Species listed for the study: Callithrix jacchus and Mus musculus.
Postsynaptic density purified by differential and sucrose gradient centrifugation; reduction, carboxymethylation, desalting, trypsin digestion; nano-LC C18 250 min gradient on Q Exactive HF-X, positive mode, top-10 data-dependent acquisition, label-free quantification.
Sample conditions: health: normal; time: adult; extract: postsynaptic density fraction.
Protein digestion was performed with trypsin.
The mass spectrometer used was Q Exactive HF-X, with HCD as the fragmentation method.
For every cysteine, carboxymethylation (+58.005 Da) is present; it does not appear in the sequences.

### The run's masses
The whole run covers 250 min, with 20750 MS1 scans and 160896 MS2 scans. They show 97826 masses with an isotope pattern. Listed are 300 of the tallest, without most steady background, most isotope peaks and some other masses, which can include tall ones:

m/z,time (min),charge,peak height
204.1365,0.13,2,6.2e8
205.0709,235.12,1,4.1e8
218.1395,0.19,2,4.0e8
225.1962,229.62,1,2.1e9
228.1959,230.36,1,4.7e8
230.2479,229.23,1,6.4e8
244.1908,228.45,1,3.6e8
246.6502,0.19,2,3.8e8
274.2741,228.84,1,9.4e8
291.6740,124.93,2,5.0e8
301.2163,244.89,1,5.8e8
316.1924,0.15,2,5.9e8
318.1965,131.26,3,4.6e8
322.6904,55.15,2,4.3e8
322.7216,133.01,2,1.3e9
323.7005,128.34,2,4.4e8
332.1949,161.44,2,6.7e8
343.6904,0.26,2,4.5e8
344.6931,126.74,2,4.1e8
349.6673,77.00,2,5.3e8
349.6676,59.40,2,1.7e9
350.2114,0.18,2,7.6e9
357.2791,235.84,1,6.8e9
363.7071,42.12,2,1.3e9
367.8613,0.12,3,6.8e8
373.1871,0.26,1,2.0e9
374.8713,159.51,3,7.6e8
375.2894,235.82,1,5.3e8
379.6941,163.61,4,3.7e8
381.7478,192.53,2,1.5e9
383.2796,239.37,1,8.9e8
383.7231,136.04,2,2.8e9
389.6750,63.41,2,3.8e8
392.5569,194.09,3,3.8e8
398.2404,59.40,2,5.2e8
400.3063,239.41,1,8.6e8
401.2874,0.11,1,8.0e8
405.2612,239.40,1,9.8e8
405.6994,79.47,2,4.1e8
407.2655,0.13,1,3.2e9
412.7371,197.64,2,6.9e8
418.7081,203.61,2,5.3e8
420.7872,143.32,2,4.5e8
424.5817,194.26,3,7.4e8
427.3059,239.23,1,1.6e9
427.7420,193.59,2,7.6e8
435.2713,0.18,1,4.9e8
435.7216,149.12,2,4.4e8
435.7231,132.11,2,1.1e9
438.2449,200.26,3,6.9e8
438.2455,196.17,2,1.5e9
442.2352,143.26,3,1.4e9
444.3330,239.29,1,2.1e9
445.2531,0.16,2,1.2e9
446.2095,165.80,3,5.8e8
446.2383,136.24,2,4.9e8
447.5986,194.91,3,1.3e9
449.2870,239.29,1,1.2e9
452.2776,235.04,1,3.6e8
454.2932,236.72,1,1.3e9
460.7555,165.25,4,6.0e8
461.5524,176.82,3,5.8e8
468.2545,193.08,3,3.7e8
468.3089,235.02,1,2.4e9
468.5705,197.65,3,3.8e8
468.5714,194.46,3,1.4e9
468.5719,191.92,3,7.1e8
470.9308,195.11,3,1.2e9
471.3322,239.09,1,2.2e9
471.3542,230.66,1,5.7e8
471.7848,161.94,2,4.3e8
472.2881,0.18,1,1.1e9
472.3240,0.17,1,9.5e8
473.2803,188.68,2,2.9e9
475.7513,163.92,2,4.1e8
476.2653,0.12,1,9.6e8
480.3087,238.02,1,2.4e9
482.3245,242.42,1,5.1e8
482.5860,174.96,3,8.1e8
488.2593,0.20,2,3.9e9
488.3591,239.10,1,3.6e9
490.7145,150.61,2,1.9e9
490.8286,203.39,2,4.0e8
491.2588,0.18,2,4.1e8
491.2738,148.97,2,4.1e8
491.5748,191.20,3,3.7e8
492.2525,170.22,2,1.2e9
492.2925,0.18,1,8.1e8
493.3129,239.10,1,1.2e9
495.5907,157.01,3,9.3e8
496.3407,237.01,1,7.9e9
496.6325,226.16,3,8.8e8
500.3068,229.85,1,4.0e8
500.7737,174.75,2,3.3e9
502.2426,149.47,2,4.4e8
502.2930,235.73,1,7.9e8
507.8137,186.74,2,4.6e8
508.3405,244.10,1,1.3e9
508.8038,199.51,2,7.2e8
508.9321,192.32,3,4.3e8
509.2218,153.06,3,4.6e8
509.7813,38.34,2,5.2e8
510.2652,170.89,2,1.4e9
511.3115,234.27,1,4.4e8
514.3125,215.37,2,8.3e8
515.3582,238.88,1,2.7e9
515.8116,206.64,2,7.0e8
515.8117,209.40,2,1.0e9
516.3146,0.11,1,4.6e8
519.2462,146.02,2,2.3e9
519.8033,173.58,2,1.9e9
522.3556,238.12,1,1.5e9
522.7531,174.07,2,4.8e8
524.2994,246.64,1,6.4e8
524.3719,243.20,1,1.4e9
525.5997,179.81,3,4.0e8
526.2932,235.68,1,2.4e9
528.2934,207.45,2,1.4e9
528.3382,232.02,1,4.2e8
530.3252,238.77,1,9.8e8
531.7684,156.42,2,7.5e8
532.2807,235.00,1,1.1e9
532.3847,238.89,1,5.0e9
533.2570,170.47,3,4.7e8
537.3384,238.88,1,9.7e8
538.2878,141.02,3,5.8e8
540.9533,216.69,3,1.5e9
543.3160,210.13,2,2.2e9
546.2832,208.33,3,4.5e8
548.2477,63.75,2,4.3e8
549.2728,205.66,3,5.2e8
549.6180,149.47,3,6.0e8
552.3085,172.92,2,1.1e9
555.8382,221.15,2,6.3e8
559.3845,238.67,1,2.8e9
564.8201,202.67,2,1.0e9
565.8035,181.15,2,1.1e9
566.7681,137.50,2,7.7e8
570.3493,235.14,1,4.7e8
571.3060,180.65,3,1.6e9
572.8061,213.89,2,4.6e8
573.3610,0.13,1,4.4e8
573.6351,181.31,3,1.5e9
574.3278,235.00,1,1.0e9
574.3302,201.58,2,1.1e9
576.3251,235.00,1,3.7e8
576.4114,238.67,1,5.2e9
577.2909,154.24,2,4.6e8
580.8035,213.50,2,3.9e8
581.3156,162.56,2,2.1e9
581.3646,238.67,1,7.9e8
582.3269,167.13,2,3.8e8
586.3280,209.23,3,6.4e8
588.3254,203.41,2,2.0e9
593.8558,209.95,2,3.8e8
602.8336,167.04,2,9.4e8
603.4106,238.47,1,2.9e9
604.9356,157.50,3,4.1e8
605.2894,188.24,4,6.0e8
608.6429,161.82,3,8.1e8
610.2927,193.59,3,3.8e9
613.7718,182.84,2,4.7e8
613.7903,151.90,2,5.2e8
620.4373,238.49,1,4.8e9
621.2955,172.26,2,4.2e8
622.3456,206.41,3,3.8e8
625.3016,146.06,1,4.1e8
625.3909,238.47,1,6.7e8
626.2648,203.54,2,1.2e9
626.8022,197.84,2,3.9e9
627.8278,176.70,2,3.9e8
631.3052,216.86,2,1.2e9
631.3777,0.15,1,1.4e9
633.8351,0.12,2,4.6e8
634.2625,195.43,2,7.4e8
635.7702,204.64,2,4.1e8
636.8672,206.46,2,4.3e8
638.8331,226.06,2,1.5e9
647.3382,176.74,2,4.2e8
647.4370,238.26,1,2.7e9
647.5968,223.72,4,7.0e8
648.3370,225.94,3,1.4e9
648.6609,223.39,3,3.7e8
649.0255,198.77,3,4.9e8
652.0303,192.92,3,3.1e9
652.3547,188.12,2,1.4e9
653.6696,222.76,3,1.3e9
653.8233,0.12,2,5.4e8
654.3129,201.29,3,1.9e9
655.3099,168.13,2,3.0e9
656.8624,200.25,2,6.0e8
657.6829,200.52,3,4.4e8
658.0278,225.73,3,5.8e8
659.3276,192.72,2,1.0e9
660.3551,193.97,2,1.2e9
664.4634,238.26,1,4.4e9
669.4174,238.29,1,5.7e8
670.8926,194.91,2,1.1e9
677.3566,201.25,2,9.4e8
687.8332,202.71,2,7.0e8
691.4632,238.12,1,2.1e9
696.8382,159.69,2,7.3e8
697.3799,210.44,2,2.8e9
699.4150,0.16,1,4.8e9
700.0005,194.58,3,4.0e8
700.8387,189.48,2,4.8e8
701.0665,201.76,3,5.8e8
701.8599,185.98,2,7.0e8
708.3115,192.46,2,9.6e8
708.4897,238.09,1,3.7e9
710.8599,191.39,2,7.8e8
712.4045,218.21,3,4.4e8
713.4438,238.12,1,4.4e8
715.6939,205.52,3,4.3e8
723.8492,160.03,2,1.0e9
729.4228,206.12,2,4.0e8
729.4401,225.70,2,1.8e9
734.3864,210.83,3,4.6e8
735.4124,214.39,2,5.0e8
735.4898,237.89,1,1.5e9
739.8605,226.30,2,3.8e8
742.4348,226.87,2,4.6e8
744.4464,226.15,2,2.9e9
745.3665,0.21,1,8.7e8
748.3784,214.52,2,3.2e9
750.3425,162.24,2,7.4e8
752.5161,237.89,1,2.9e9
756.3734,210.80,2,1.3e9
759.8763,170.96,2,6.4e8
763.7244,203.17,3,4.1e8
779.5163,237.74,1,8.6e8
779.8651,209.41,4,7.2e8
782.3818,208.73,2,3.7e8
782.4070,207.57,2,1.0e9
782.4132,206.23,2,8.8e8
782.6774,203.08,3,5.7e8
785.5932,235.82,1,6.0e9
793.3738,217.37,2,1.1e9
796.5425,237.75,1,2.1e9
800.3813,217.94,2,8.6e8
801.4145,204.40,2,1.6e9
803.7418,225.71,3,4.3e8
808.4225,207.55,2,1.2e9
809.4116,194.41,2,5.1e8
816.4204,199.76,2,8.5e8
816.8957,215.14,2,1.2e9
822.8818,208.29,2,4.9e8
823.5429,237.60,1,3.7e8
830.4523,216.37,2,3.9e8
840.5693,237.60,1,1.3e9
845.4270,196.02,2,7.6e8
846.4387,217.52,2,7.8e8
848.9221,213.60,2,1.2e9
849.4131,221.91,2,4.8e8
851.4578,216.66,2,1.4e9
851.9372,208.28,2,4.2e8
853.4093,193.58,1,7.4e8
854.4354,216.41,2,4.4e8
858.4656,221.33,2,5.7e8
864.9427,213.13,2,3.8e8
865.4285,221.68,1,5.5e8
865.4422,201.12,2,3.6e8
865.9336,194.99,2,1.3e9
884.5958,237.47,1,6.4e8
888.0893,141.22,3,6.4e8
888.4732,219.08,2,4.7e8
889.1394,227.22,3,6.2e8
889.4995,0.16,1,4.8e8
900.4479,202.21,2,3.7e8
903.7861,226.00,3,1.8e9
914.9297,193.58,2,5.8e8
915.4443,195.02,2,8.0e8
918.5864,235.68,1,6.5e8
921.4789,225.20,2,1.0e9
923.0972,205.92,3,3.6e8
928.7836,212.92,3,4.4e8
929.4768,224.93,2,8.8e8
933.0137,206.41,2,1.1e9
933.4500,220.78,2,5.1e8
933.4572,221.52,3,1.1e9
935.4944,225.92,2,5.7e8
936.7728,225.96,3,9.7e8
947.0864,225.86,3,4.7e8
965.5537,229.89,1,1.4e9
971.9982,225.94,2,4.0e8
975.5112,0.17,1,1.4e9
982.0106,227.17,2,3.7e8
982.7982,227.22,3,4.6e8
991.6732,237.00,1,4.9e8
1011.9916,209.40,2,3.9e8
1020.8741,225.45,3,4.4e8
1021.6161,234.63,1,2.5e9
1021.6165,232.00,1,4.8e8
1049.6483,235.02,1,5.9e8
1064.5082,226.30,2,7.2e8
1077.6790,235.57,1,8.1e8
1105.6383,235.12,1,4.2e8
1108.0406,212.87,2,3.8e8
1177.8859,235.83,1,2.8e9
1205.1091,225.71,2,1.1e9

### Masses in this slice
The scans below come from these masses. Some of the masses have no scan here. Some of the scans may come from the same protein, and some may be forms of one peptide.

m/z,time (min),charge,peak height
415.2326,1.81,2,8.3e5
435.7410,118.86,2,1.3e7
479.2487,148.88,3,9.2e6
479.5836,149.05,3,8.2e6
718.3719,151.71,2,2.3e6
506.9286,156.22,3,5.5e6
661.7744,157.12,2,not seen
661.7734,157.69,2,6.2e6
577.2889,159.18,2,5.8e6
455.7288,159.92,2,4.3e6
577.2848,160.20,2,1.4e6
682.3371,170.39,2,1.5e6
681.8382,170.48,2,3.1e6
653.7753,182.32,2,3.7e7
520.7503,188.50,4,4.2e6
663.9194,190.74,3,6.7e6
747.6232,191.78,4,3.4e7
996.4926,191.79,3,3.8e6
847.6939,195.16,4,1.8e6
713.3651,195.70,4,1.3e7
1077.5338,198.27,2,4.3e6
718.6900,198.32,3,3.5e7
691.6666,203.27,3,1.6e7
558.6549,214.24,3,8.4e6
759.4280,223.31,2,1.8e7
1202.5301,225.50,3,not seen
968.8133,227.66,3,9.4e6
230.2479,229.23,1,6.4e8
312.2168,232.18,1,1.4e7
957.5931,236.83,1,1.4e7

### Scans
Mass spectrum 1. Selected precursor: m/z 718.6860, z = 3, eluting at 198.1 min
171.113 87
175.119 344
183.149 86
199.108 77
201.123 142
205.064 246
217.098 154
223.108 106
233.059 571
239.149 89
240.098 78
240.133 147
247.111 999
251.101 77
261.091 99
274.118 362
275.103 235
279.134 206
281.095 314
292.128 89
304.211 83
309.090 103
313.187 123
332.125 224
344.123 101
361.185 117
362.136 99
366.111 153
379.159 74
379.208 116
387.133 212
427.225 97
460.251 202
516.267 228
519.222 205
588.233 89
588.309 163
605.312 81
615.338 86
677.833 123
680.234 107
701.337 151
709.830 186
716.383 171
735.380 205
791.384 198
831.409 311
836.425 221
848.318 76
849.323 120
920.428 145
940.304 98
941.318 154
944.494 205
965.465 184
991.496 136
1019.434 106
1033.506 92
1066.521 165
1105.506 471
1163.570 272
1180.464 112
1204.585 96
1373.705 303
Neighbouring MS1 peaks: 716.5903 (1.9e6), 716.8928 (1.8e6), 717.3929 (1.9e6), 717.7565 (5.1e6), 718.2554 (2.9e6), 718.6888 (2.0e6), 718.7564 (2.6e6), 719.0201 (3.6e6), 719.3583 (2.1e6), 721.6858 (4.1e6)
Peak assignments:
175.12	y1 +R
361.19	y3 +AD
460.25	y4 +V
588.31	y5 +Q
735.38	y6 +F
836.43	y7 +T
965.47	y8 +E
1066.52	y9 +T
1163.57	y10 +P
1373.71	y12 +PI
275.10	b2 +CL
362.14	b3 +S
991.50	b8
344.12	b3-H2O
701.34	b12-H2O++
247.11	a2
379.16	int(SYQ)
Match: CLSYQKPIPTETFQVADR
Assignment confidence: 90%
From: Semaphorin-7A (SEMA7A, U3NLN1)

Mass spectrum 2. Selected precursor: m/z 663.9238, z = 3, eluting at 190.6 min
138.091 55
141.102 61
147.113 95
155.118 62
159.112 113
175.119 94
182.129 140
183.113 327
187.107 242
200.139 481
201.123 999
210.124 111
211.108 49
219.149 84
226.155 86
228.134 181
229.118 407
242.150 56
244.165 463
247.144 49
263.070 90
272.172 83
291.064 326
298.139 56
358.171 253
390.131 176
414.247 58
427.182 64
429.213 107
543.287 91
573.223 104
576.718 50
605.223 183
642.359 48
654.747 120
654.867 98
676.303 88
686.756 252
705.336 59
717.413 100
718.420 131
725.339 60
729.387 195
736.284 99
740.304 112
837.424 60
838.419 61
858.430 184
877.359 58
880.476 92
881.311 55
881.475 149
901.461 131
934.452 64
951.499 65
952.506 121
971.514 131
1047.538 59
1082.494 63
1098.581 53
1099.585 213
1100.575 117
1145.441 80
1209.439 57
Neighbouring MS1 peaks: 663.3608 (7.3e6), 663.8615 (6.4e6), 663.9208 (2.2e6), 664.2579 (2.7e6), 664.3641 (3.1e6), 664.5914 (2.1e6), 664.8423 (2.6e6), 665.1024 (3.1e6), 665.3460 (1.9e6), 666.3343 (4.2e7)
Peak assignments:
175.12	y1 +R
740.30	y6
877.36	y7 +H
576.72	y10++ +GGC
1209.44	y11 +G
605.22	y11++
686.76	y12++ +Y
736.28	y13++ +V
881.31	y15++ +CE
229.12	b2 +DL
390.13	b3 +C
676.30	y6-CH4SO
1145.44	y11-CH4SO
573.22	y11-CH4SO++
211.11	b2-H2O
201.12	a2
Match: DLCEVYGGGCHGCLM[+15.9949]SR
Assignment confidence: 99%
From: Semaphorin-7A (SEMA7A, U3NLN1)

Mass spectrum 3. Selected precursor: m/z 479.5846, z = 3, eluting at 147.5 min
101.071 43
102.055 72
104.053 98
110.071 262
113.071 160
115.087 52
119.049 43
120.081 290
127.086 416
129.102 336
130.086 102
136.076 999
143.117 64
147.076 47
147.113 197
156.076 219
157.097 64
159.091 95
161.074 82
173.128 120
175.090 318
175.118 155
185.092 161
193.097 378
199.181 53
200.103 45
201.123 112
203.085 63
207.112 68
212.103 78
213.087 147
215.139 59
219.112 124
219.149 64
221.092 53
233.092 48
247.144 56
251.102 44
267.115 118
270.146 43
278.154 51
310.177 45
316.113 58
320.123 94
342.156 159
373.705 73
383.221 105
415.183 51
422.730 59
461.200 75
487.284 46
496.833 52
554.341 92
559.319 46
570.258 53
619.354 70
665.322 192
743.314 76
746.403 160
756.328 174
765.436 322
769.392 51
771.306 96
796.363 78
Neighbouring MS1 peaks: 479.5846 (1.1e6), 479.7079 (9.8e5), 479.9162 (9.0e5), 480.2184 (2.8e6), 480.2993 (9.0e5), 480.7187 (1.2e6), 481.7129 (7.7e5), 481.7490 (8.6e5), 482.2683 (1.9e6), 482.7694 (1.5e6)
Peak assignments:
147.11	y1 +K
554.34	y5
765.44	y7 +PN
383.22	y7++
221.09	b2 +GY
129.10	y1-H2O
130.09	y1-NH3
193.10	a2
136.08	immonium Y
Match: GYYSSLPNPRPGK at M+1
Assignment confidence: 60%
Other contenders: something else (prob. 40%)
From: Semaphorin-7A (SEMA7A, U3NLN1), if the peptide is right

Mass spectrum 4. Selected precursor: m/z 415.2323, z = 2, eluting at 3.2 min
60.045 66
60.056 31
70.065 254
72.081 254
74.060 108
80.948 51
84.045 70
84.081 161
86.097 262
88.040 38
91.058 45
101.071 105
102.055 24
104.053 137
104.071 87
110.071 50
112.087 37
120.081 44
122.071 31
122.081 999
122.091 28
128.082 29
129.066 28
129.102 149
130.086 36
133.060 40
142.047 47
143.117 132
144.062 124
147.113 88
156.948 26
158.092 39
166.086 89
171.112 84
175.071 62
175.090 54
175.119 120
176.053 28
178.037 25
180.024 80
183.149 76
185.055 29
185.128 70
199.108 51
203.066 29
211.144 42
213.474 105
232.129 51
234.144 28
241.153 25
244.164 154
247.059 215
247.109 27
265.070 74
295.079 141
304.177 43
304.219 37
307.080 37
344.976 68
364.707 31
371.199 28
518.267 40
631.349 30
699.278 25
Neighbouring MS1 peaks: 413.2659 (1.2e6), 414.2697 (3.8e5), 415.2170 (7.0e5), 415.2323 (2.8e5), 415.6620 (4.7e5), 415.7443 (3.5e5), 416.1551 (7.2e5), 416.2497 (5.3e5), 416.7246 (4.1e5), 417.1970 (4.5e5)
Peak assignments:
147.11	y1 +K
234.14	y2 +S
371.20	y3 +H
518.27	y4 +F
631.35	y5 +L
364.71	y6++ +P
199.11	b2 +TP
129.10	y1-H2O
130.09	y1-NH3
74.06	a1
171.11	a2
60.05	immonium S
70.07	immonium P
84.08	immonium K-NH3
86.10	immonium L/I
110.07	immonium H
120.08	immonium F
Match: TPLFHSK
Assignment confidence: 99%
From: Semaphorin-7A (SEMA7A, U3NLN1)

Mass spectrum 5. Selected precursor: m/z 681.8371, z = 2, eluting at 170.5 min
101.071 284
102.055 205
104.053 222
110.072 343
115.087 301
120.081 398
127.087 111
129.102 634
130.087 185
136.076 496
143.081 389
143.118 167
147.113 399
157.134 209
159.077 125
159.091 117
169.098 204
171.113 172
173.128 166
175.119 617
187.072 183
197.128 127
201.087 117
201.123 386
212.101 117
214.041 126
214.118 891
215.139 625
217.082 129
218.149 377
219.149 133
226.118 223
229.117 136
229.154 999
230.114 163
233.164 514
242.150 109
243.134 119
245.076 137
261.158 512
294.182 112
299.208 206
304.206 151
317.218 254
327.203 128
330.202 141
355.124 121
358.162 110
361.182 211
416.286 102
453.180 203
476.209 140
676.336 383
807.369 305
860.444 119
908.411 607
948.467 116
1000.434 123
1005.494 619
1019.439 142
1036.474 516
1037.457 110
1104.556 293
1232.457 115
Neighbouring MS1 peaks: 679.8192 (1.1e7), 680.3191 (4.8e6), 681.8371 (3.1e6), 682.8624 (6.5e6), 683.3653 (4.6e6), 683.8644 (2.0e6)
Peak assignments:
175.12	y1 +R
361.18	y3 +AD
476.21	y4 +D
807.37	y7 +MSL
908.41	y8 +T
1036.47	y9 +Q
143.08	b2 +AA
214.12	b3 +A
327.20	b4 +I
1019.44	y9-NH3
115.09	a2
299.21	a4
101.07	immonium Q
104.05	immonium M
Match: AAAIQTMSLDADR
Assignment confidence: 99%
From: Semaphorin-7A (SEMA7A, U3NLN1)

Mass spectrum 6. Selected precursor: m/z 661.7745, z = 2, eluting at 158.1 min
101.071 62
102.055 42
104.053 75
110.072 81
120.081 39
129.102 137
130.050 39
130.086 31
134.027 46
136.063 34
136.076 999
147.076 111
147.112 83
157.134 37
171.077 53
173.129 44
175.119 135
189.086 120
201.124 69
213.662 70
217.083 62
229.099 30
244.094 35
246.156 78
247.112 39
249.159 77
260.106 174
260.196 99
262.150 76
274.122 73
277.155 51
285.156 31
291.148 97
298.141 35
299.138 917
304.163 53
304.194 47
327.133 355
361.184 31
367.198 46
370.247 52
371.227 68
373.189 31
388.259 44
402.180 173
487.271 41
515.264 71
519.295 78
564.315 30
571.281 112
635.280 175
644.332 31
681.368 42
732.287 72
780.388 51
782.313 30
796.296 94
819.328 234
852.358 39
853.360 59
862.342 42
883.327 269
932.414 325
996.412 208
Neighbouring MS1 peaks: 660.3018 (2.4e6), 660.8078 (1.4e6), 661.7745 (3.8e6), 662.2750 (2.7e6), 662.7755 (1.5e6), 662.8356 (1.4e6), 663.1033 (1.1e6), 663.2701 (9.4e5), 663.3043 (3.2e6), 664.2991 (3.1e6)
Peak assignments:
175.12	y1 +R
262.15	y2 +S
635.28	y5 +PM[+15.9949]E
796.30	y6 +C
883.33	y7 +S
996.41	y8 +L
327.13	b2 +YY
571.28	y5-CH4SO
819.33	y7-CH4SO
932.41	y8-CH4SO
299.14	a2
173.13	int(LS-CO)
189.09	int(ES-CO)
201.12	int(LS)
217.08	int(ES)
249.16	int(YL-CO)
277.16	int(YL)
102.06	immonium E
104.05	immonium M
136.08	immonium Y
Match: YYLSCPM[+15.9949]ESR
Assignment confidence: 99%
From: Semaphorin-7A (SEMA7A, U3NLN1)

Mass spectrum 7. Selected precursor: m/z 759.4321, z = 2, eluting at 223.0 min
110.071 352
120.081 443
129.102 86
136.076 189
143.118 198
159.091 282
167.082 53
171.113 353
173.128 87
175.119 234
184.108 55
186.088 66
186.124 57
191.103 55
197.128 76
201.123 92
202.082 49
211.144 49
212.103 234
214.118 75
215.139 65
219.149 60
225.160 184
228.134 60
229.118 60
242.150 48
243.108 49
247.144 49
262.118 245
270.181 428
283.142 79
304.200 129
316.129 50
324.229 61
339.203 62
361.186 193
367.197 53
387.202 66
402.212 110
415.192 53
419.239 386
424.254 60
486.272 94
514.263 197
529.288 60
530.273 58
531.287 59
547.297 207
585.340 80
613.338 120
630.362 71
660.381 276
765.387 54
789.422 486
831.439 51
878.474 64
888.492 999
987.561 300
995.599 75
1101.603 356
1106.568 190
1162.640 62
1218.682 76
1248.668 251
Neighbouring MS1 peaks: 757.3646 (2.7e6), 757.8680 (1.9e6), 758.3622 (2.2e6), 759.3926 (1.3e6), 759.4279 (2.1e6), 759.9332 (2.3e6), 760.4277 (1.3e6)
Peak assignments:
175.12	y1 +R
419.24	y3 +PF
547.30	y4 +Q
660.38	y5 +I
789.42	y6 +E
888.49	y7 +V
987.56	y8 +V
1101.60	y9 +N
1248.67	y10 +F
171.11	b2 +GL
270.18	b3 +V
531.29	b5 +FN
630.36	b6 +V
402.21	y3-NH3
529.29	y4-H2O
530.27	y4-NH3
514.26	b5-NH3
613.34	b6-NH3
143.12	a2
186.12	int(NV-CO)
201.12	int(VE-CO)
214.12	int(NV)
219.15	int(VF-CO)
229.12	int(VE)
242.15	int(IQ)
247.14	int(VF)
262.12	int(FN)
339.20	int(IQP)
361.19	int(VFN)
486.27	int(IQPF)
120.08	immonium F
Match: GLVFNVVEIQPFR
Assignment confidence: 90%
From: Semaphorin-7A (SEMA7A, U3NLN1)

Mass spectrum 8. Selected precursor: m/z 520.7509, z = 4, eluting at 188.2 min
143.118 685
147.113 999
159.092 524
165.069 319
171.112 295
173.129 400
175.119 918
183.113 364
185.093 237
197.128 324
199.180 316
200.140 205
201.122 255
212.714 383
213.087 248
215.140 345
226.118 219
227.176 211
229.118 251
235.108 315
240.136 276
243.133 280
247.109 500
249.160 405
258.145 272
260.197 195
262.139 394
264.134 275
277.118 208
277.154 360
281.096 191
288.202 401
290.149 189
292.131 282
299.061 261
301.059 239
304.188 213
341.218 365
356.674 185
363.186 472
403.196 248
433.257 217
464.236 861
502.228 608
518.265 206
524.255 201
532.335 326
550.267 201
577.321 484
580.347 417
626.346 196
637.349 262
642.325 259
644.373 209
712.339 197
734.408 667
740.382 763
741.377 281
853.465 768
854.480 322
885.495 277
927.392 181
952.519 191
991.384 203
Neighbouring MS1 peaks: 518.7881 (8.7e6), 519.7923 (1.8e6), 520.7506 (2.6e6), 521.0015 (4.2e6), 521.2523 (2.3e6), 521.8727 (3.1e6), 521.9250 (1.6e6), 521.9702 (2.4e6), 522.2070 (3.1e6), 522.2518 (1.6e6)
Peak assignments:
147.11	y1 +K
262.14	y2 +D
363.19	y3 +T
464.24	y4 +T
577.32	y5 +L
740.38	y6 +Y
853.47	y7 +L
991.38	b9
927.39	b9-CH4SO
Match: M[+15.9949]QASHGDTFHVLYLTTDK
Assignment confidence: 99%
From: Semaphorin-7A (SEMA7A, U3NLN1)

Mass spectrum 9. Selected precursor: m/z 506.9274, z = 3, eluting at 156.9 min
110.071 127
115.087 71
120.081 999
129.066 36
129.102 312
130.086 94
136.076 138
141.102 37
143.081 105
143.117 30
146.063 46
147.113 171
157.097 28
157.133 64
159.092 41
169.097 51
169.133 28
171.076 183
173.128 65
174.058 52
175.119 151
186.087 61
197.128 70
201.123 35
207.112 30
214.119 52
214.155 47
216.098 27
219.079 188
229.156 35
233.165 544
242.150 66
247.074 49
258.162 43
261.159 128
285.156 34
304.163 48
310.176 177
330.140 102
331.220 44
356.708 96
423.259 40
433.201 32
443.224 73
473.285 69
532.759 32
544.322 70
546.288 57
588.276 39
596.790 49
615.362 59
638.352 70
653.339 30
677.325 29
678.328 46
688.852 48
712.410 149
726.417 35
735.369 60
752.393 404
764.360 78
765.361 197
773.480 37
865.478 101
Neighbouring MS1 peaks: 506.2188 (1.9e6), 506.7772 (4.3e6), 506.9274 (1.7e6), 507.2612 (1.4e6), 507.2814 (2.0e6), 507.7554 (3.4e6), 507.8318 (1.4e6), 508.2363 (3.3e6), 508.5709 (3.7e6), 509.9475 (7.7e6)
Against scan 5, the neutral mass is about 156.10 Da heavier. Recurring here: scan 5's b2, b3 and y1.
Peak assignments:
175.12	y1 +R
331.22	y2 +R
532.76	y9++
596.79	y10++ +Q
653.34	y11++ +I
688.85	y12++ +A
143.08	b2 +AA
214.12	b3 +A
588.28	y10-NH3++
115.09	a2
Match: AAAIQTMSLDADRR
Assignment confidence: 90%
From: Semaphorin-7A (SEMA7A, U3NLN1)

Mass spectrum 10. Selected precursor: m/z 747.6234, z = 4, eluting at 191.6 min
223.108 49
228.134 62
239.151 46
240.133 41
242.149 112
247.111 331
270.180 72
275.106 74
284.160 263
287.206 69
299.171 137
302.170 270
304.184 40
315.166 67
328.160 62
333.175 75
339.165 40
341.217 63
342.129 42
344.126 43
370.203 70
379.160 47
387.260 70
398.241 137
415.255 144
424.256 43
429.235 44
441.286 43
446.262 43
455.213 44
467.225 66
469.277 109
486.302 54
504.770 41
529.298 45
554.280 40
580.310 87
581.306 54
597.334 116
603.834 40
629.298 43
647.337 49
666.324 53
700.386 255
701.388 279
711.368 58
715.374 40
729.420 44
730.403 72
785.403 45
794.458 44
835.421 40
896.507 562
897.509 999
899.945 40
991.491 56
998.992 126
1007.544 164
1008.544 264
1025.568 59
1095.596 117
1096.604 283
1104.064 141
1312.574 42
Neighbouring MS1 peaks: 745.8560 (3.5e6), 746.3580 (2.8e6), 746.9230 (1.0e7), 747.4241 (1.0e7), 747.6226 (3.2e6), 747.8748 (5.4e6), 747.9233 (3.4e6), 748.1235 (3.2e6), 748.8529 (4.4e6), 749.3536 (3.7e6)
Peak assignments:
715.37	y6
504.77	y8++ +RH
647.34	y11++ +VAD
711.37	y12++ +Q
835.42	y14++ +TF
899.95	y15++ +E
998.99	y17++ +PT
1104.06	y19++ +PI
275.11	b2 +CL
991.49	b8
344.13	b3-H2O
247.11	a2
Match: CLSYQKPIPTETFQVADRHPEVSQR
Assignment confidence: 90%
From: Semaphorin-7A (SEMA7A, U3NLN1)
Likely co-fragmented peptide: VGLQAQPVPDEIVK, 2+, precursor 746.92. Ions: b3 270.18, b4 398.24, b5 469.28, b6 597.33, y6 700.39, y8 896.51

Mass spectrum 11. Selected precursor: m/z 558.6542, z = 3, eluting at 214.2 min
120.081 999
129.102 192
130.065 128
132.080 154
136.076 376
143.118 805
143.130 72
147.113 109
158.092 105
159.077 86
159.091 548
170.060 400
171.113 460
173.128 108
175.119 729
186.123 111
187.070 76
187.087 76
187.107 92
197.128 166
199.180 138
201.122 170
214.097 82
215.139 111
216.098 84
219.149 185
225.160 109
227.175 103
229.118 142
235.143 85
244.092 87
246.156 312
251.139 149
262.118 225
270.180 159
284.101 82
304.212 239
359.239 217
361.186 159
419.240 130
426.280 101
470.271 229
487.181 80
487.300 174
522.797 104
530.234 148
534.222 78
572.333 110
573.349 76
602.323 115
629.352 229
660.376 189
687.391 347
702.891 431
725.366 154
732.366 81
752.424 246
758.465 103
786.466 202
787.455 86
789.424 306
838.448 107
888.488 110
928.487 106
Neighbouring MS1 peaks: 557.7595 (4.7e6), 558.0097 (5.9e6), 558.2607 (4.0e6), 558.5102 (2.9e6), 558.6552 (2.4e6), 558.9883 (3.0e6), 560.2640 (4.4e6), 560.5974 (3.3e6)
Against scan 7, this peptide measures about 156.09 Da heavier. Shared peaks include that scan's b2, b3 and y1.
Peak assignments:
175.12	y1 +R
522.80	y8++
572.33	y9++ +V
629.35	y10++ +N
702.89	y11++ +F
752.42	y12++ +V
171.11	b2 +GL
270.18	b3 +V
158.09	y1-NH3
928.49	y7-NH3
143.12	a2
361.19	int(VFN)
120.08	immonium F
Match: GLVFNVVEIQPFRR
Assignment confidence: 90%
From: Semaphorin-7A (SEMA7A, U3NLN1)

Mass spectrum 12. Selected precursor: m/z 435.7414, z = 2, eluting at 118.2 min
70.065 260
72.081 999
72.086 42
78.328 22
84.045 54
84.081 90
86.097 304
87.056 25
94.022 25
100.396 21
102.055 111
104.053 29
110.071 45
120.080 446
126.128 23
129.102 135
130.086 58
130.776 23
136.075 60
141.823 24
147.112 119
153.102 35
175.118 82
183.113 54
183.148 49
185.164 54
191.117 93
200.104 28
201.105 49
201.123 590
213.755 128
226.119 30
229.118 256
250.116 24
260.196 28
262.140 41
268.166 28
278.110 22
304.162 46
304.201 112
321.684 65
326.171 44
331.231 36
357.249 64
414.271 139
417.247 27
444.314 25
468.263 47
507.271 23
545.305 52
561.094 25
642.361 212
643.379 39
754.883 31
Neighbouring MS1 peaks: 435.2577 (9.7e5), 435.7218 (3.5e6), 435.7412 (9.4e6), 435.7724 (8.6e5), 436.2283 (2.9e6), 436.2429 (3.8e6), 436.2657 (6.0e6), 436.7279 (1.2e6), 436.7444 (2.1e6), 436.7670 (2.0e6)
Peak assignments:
147.11	y1 +K
260.20	y2 +L
357.25	y3 +P
414.27	y4 +G
545.31	y5 +M
642.36	y6 +P
321.68	y6++
229.12	b2 +VE
326.17	b3 +P
129.10	y1-H2O
130.09	y1-NH3
201.12	a2
268.17	int(GPL)
70.07	immonium P
72.08	immonium V
84.05	immonium E-H2O
84.08	immonium K-NH3
86.10	immonium L/I
102.06	immonium E
104.05	immonium M
Match: VEPMGPLK
Assignment confidence: 99%
From: Semaphorin-7A (SEMA7A, U3NLN1)

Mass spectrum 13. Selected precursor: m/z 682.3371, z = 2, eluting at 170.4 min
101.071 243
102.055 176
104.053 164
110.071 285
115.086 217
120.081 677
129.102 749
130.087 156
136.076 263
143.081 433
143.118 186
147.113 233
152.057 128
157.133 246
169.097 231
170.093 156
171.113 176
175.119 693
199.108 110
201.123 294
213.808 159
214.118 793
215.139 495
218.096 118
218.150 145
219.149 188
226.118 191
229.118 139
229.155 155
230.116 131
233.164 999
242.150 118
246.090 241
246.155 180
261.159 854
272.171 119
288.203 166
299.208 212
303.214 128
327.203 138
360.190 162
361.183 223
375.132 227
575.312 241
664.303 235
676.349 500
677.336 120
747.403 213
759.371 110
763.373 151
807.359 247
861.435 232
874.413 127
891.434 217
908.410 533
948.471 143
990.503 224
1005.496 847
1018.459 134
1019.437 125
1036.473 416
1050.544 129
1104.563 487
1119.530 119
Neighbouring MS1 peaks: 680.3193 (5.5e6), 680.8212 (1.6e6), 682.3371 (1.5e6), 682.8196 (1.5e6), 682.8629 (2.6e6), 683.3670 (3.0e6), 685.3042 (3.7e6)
Peak assignments:
175.12	y1 +R
361.18	y3 +AD
807.36	y7
908.41	y8 +T
1036.47	y9 +Q
143.08	b2 +AA
214.12	b3 +A
327.20	b4 +I
1018.46	y9-H2O
1019.44	y9-NH3
115.09	a2
299.21	a4
101.07	immonium Q
104.05	immonium M
Match: AAAIQTMSLDADR at M+1
Assignment confidence: 99%
From: Semaphorin-7A (SEMA7A, U3NLN1)

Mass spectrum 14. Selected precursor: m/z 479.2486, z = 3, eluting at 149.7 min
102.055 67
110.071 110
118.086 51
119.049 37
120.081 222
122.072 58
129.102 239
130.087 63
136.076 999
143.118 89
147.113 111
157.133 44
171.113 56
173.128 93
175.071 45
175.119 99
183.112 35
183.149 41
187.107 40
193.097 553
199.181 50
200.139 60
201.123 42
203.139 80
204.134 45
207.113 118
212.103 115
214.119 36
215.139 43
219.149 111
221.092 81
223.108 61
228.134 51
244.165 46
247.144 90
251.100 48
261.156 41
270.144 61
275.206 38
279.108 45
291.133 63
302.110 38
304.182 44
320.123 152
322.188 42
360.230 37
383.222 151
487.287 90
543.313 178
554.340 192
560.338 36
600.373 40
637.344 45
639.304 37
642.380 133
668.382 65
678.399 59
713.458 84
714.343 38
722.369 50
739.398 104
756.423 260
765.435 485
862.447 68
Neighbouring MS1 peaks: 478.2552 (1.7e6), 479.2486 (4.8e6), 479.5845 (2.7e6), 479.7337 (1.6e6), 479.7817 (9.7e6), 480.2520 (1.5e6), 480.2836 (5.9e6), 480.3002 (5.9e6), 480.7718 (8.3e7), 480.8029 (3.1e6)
Peak assignments:
147.11	y1 +K
204.13	y2 +G
554.34	y5 +PRP
668.38	y6 +N
765.44	y7 +P
383.22	y7++
221.09	b2 +GY
129.10	y1-H2O
130.09	y1-NH3
187.11	y2-NH3
193.10	a2
173.13	int(SL-CO)
175.07	int(SS)
183.11	int(SL-H2O)
201.12	int(SL)
212.10	int(PN)
136.08	immonium Y
Match: GYYSSLPNPRPGK
Assignment confidence: 99%
From: Semaphorin-7A (SEMA7A, U3NLN1)

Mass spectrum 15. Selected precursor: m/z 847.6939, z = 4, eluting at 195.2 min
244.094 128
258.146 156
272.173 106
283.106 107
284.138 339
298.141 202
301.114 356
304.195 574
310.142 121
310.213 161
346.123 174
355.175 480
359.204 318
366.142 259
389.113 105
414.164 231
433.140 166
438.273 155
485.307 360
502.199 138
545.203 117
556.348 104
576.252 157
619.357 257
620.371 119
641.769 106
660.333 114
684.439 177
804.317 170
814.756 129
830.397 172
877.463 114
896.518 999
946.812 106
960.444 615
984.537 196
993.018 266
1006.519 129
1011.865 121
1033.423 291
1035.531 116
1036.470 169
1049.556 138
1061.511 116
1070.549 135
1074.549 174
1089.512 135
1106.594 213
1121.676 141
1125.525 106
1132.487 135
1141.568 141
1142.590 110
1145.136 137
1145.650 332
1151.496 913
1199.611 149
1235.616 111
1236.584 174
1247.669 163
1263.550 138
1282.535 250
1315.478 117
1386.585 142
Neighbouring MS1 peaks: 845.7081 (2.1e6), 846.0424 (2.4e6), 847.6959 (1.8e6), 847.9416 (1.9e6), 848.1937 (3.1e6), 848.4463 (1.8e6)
Peak assignments:
485.31	y4
556.35	y5 +A
684.44	y6 +K
896.52	y8 +PD
1121.68	y10 +PK
993.02	y17++
1141.57	y20++ +PAE
1011.87	y27+++
355.18	b3 +APW
1106.59	b10
258.15	y2-NH3
1125.53	b20-NH3++
298.14	int(PAE)
310.21	int(PVL)
438.27	int(PVLQ)
Match: APWPVLQSINPAEPHKECPNPKPDKAPLQK
Assignment confidence: 90%
From: Semaphorin-7A (SEMA7A, U3NLN1)

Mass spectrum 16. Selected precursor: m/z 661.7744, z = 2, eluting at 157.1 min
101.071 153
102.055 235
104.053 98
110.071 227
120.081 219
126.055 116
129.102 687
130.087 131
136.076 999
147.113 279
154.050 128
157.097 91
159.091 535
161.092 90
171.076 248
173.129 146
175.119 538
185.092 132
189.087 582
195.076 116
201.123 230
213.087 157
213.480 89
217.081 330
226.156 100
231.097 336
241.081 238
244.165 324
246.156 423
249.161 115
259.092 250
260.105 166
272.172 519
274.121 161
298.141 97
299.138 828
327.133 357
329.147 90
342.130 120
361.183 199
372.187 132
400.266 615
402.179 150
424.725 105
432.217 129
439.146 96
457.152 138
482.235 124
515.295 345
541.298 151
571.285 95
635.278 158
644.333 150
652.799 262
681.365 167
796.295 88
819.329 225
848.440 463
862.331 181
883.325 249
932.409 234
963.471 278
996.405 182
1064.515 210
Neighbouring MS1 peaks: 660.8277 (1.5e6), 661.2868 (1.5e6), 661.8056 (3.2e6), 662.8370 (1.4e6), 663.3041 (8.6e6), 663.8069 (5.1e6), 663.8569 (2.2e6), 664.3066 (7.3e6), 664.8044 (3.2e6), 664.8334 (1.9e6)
The same precursor as scan 6. Recurring here: that scan's b2, y1, y5, y6, y7 and y8.
Peak assignments:
175.12	y1 +R
635.28	y5
796.30	y6 +C
883.33	y7 +S
996.41	y8 +L
327.13	b2 +YY
571.29	y5-CH4SO
819.33	y7-CH4SO
932.41	y8-CH4SO
299.14	a2
102.06	immonium E
104.05	immonium M
136.08	immonium Y
Match: YYLSCPM[+15.9949]ESR
Assignment confidence: 99%
From: Semaphorin-7A (SEMA7A, U3NLN1)

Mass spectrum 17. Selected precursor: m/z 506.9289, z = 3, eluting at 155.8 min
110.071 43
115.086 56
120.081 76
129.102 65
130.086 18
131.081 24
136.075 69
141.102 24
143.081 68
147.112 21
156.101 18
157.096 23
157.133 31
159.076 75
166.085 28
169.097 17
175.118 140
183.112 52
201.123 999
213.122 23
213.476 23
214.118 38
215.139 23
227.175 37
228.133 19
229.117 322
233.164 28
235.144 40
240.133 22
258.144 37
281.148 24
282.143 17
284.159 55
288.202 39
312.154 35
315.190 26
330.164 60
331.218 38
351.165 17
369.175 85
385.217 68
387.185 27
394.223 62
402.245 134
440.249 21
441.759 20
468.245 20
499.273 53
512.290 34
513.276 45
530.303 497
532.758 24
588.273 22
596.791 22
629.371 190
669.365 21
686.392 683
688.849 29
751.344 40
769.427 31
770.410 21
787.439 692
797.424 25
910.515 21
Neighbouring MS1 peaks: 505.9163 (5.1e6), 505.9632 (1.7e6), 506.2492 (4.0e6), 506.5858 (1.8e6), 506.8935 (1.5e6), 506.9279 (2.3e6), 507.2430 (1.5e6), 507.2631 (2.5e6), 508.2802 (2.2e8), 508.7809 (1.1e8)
The same precursor as scan 9. Shared peaks include that scan's b2, b3, y1, y2, y9++, y10++ and y12++.
Peak assignments:
175.12	y1 +R
331.22	y2 +R
532.76	y9++
596.79	y10++ +Q
688.85	y12++ +AI
143.08	b2 +AA
214.12	b3 +A
499.27	y4-H2O
588.27	y10-NH3++
115.09	a2
Match: AAAIQTMSLDADRR
Assignment confidence: 90%
From: Semaphorin-7A (SEMA7A, U3NLN1)

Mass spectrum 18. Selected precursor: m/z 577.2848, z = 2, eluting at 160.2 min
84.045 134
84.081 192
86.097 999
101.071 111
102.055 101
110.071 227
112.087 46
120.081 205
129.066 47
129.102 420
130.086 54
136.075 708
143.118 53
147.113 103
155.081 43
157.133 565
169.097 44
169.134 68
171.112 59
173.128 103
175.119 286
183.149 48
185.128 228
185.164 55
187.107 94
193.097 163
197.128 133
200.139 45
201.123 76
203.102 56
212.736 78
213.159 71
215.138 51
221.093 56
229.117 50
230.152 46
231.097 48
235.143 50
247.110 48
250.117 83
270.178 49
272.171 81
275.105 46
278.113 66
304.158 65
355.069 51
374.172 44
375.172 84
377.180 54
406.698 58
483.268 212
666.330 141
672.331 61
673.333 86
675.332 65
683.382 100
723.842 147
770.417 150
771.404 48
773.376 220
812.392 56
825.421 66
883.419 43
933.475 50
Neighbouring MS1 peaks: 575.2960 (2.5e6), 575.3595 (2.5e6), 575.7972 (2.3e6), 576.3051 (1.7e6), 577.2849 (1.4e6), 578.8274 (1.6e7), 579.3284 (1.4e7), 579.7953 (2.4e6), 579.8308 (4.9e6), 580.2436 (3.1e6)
Against scan 14, this peptide measures about 282.17 Da lighter. Shared peaks include scan 14's b2. Shifted by that mass: scan 14's y5 to 272.17 (y2 here), y7 to 483.27 (y4 here).
Peak assignments:
175.12	y1 +R
272.17	y2 +P
483.27	y4 +PN
683.38	y6 +SL
770.42	y7 +S
933.48	y8 +Y
221.09	b2 +GY
193.10	a2
86.10	immonium L/I
112.09	immonium R-NH3
136.08	immonium Y
Match: GYYSSLPNPR
Assignment confidence: 85%
Other contenders: something else (prob. 15%)
From: Semaphorin-7A (SEMA7A, U3NLN1)

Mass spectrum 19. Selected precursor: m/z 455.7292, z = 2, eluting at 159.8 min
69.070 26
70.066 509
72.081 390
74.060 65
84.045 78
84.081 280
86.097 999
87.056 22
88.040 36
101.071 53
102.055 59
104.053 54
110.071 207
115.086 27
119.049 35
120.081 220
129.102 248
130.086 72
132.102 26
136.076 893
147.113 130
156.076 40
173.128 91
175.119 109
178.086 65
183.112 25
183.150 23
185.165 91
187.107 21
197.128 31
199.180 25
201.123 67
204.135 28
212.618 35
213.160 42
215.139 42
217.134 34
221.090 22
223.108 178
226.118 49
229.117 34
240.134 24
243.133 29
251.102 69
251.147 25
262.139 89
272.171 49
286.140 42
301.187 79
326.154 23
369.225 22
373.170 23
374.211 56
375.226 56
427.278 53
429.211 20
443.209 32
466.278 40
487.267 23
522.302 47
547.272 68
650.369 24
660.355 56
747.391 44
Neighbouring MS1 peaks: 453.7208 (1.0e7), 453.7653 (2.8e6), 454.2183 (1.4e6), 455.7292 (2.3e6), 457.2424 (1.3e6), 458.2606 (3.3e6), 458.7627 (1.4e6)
Peak assignments:
147.11	y1 +K
262.14	y2 +D
375.23	y3 +I
547.27	y5 +GD
660.36	y6 +L
747.39	y7 +S
251.10	b2 +YS
129.10	y1-H2O
130.09	y1-NH3
223.11	a2
173.13	int(SL-CO)
183.11	int(SL-H2O)
201.12	int(SL)
229.12	int(DI)
286.14	int(LGD)
373.17	int(SLGD)
84.08	immonium K-NH3
86.10	immonium L/I
88.04	immonium D
136.08	immonium Y
Match: YSLGDIDK
Assignment confidence: 85%
Other contenders: something else (prob. 15%)
From: Semaphorin-7A (SEMA7A, U3NLN1)

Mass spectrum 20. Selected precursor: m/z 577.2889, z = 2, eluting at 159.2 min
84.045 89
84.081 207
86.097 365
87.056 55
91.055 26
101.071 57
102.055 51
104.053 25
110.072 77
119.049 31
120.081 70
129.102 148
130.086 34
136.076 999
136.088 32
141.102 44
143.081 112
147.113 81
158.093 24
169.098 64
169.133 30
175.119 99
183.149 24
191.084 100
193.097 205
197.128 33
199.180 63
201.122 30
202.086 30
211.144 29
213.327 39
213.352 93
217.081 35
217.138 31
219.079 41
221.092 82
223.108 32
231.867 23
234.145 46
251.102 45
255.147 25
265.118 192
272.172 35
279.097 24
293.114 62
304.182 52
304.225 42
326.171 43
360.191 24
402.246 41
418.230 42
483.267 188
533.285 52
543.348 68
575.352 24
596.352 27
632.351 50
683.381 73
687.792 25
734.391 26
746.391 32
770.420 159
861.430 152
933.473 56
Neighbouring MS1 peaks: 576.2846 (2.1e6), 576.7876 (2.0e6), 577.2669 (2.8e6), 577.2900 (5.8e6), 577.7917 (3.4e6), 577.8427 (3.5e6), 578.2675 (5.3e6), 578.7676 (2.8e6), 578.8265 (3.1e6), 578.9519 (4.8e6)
The same precursor as scan 18. Shared peaks include that scan's b2, y1, y2, y4, y6, y7 and y8.
Peak assignments:
175.12	y1 +R
272.17	y2 +P
483.27	y4 +PN
596.35	y5 +L
683.38	y6 +S
770.42	y7 +S
933.47	y8 +Y
221.09	b2 +GY
158.09	y1-NH3
255.15	y2-NH3
193.10	a2
183.15	int(LP-CO)
201.12	int(SL)
211.14	int(LP)
223.11	int(YS-CO)
251.10	int(YS)
86.10	immonium L/I
87.06	immonium N
136.08	immonium Y
Match: GYYSSLPNPR
Assignment confidence: 99%
From: Semaphorin-7A (SEMA7A, U3NLN1)

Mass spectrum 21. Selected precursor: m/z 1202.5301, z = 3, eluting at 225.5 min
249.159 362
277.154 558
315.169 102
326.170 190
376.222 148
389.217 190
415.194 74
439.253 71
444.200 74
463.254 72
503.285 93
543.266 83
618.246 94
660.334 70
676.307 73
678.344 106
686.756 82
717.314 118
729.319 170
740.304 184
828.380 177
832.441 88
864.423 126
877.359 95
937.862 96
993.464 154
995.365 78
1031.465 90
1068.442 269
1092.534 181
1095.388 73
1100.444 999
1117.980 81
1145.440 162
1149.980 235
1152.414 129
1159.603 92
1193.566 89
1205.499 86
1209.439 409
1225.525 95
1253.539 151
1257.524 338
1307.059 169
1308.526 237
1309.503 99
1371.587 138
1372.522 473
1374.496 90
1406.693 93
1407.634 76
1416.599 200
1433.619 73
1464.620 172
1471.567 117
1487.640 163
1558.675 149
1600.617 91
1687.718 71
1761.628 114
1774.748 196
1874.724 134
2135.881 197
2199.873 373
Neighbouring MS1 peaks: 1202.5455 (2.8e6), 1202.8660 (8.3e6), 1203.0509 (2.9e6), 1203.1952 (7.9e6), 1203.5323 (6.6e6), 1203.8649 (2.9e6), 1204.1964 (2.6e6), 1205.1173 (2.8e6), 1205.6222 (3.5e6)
Against scan 2, the neutral mass is about 1615.82 Da heavier. Recurring here: scan 2's y6, y7, y11 and y12++.
Peak assignments:
740.30	y6
877.36	y7 +H
1095.39	y9 +GC
1152.41	y10 +G
1209.44	y11 +G
1372.52	y12 +Y
686.76	y12++
1471.57	y13 +V
1600.62	y14 +E
1761.63	y15 +C
1874.72	y16 +L
937.86	y16++
995.37	y17++ +D
2199.87	y19 +PL
1100.44	y19++
1149.98	y20++ +V
1257.52	y22++ +SQ
1307.06	y23++ +V
1371.59	y24++ +E
1464.62	y25++ +W
277.15	b2 +LY
376.22	b3 +V
463.25	b4 +S
678.34	b6 +SQ
864.42	b7 +W
993.46	b8 +E
1092.53	b9 +V
1406.69	b12 +SQV
1433.62	b25++
676.31	y6-CH4SO
1145.44	y11-CH4SO
2135.88	y19-CH4SO
1068.44	y19-CH4SO++
1117.98	y20-CH4SO++
1205.50	y21-NH3++
1225.53	y22-CH4SO++
660.33	b6-H2O
249.16	a2
326.17	int(PLD)
415.19	int(WEV)
439.25	int(PLDL)
Match: LYVSSQWEVSQVPLDLCEVYGGGCHGCLM[+15.9949]SR
Assignment confidence: 99%
From: Semaphorin-7A (SEMA7A, U3NLN1)

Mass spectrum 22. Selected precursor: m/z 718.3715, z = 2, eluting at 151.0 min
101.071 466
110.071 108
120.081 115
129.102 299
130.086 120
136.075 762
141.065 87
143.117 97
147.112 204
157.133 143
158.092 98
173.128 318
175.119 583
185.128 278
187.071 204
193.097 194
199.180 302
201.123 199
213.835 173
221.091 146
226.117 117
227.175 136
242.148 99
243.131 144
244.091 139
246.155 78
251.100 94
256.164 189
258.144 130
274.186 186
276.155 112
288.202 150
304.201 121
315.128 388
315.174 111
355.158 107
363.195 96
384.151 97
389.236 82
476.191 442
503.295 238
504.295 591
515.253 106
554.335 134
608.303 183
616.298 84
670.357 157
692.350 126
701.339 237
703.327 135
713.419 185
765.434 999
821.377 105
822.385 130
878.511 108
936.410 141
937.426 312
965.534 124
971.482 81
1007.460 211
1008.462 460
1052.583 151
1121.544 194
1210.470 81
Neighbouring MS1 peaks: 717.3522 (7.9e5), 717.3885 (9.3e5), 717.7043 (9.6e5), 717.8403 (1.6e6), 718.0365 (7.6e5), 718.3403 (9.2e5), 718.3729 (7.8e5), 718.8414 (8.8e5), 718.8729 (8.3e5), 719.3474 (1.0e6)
The same neutral mass as scan 14, at another charge. The peaks in common include scan 14's b2, y1, y5 and y7.
Peak assignments:
147.11	y1 +K
554.34	y5
765.43	y7 +PN
878.51	y8 +L
965.53	y9 +S
1052.58	y10 +S
221.09	b2 +GY
384.15	b3 +Y
129.10	y1-H2O
130.09	y1-NH3
193.10	a2
136.08	immonium Y
Match: GYYSSLPNPRPGK
Assignment confidence: 99%
From: Semaphorin-7A (SEMA7A, U3NLN1)

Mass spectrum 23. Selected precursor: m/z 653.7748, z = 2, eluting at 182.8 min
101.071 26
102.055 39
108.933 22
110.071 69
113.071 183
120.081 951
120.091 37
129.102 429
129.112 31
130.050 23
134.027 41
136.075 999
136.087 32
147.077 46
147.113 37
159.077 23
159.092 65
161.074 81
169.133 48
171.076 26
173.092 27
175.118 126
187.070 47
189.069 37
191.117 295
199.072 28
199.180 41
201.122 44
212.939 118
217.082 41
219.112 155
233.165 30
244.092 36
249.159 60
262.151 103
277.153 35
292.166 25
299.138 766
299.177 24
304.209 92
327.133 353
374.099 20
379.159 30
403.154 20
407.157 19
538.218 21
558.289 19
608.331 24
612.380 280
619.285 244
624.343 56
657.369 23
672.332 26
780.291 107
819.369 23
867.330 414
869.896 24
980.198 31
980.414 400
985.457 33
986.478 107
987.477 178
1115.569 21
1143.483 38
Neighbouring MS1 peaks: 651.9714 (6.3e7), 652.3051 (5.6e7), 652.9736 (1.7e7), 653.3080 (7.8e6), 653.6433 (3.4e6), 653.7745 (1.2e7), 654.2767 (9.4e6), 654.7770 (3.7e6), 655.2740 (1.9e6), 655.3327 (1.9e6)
Relative to scan 16, the neutral mass is about 16.00 Da lighter. Shared peaks include scan 16's b2 and y1. Shifted by that mass: scan 16's y5 to 619.29, y7 to 867.33, y8 to 980.41.
Peak assignments:
175.12	y1 +R
262.15	y2 +S
619.29	y5 +PME
867.33	y7 +SC
980.41	y8 +L
1143.48	y9 +Y
327.13	b2 +YY
299.14	a2
199.07	int(ES-H2O)
201.12	int(LS)
217.08	int(ES)
249.16	int(YL-CO)
277.15	int(YL)
102.06	immonium E
129.11	immonium R
136.08	immonium Y
Match: YYLSCPMESR
Assignment confidence: 99%
From: Semaphorin-7A (SEMA7A, U3NLN1)

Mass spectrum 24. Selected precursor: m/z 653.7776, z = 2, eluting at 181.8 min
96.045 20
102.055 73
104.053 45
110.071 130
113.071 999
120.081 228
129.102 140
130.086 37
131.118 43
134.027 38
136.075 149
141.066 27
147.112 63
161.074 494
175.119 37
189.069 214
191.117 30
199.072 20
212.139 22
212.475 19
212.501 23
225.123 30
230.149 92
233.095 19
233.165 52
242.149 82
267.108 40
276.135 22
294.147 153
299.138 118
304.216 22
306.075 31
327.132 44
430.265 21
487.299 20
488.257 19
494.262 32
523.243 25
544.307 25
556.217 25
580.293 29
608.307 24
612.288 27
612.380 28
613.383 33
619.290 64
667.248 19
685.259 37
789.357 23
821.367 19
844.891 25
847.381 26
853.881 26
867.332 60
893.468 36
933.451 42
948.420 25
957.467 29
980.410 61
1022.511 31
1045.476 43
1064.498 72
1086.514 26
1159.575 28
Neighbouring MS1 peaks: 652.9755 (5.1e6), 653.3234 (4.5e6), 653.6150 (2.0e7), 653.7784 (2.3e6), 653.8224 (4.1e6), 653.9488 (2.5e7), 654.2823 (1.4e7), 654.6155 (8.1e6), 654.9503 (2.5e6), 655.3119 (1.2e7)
The same precursor as scan 23. Recurring here: scan 23's b2, y1, y5, y7 and y8.
Peak assignments:
175.12	y1 +R
619.29	y5
867.33	y7 +SC
980.41	y8 +L
327.13	b2 +YY
299.14	a2
102.06	immonium E
104.05	immonium M
136.08	immonium Y
Match: YYLSCPMESR
Assignment confidence: 90%
From: Semaphorin-7A (SEMA7A, U3NLN1)

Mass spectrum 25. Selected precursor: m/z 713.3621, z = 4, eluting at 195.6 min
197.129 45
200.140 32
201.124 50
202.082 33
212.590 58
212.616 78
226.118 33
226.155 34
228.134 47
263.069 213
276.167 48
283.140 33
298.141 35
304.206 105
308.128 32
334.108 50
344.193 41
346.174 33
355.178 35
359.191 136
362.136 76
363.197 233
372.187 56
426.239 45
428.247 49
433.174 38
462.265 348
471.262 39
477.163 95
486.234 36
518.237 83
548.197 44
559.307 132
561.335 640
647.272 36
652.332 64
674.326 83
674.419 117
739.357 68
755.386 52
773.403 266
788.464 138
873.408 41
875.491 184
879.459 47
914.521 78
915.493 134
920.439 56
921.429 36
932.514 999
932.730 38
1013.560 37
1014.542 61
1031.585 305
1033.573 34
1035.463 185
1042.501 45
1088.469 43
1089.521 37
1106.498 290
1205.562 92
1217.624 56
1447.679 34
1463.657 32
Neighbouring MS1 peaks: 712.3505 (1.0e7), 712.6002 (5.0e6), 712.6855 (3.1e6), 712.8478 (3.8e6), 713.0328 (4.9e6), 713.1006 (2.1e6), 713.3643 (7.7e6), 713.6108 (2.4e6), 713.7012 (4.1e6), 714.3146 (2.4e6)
Peak assignments:
359.19	y3 +PDK
1447.68	y12
355.18	b3 +APW
879.46	b8
921.43	y16-NH3++
Match: APWPVLQSINPAEPHKECPNPKPDK
Assignment confidence: 60%
Other contenders: something else (prob. 40%)
From: Semaphorin-7A (SEMA7A, U3NLN1), if the peptide is right

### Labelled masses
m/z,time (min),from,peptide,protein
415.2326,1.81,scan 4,TPLFHSK,SEMA7A
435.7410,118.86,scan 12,VEPMGPLK,SEMA7A
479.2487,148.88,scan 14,GYYSSLPNPRPGK,SEMA7A
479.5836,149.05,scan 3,GYYSSLPNPRPGK at M+1 (uncertain),"SEMA7A, if the peptide is right"
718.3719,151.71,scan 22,GYYSSLPNPRPGK,SEMA7A
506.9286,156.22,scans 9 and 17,AAAIQTMSLDADRR,SEMA7A
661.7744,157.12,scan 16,YYLSCPM[+15.9949]ESR,SEMA7A
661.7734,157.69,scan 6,YYLSCPM[+15.9949]ESR,SEMA7A
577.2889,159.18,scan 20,GYYSSLPNPR,SEMA7A
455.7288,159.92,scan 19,YSLGDIDK,SEMA7A
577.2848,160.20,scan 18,GYYSSLPNPR,SEMA7A
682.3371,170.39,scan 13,AAAIQTMSLDADR at M+1,SEMA7A
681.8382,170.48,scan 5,AAAIQTMSLDADR,SEMA7A
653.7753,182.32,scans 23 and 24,YYLSCPMESR,SEMA7A
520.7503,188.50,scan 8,M[+15.9949]QASHGDTFHVLYLTTDK,SEMA7A
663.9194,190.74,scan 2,DLCEVYGGGCHGCLM[+15.9949]SR,SEMA7A
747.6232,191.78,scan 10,CLSYQKPIPTETFQVADRHPEVSQR,SEMA7A
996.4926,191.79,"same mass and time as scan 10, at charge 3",CLSYQKPIPTETFQVADRHPEVSQR,SEMA7A
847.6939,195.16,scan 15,APWPVLQSINPAEPHKECPNPKPDKAPLQK,SEMA7A
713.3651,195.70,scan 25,APWPVLQSINPAEPHKECPNPKPDK (uncertain),"SEMA7A, if the peptide is right"
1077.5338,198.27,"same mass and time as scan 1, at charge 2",CLSYQKPIPTETFQVADR,SEMA7A
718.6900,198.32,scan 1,CLSYQKPIPTETFQVADR,SEMA7A
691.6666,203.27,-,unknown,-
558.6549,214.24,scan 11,GLVFNVVEIQPFRR,SEMA7A
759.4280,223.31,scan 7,GLVFNVVEIQPFR,SEMA7A
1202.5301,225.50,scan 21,LYVSSQWEVSQVPLDLCEVYGGGCHGCLM[+15.9949]SR,SEMA7A
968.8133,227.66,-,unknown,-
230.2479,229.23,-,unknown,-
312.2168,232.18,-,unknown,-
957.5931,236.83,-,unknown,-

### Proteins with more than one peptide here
- Scans 1, 2, 4, 5, 6, 7, 8, 9, 10, 11, 12, 13, 14, 15, 16, 17, 18, 19, 20, 21, 22, 23 and 24: 16 peptides of Semaphorin-7A (SEMA7A, U3NLN1). These scans cover residues 333-340, 349-401, 412-429, 444-471, 473-503, 520-549 and 558-567 of its 662 residues. Scans 3 and 25 may belong here too.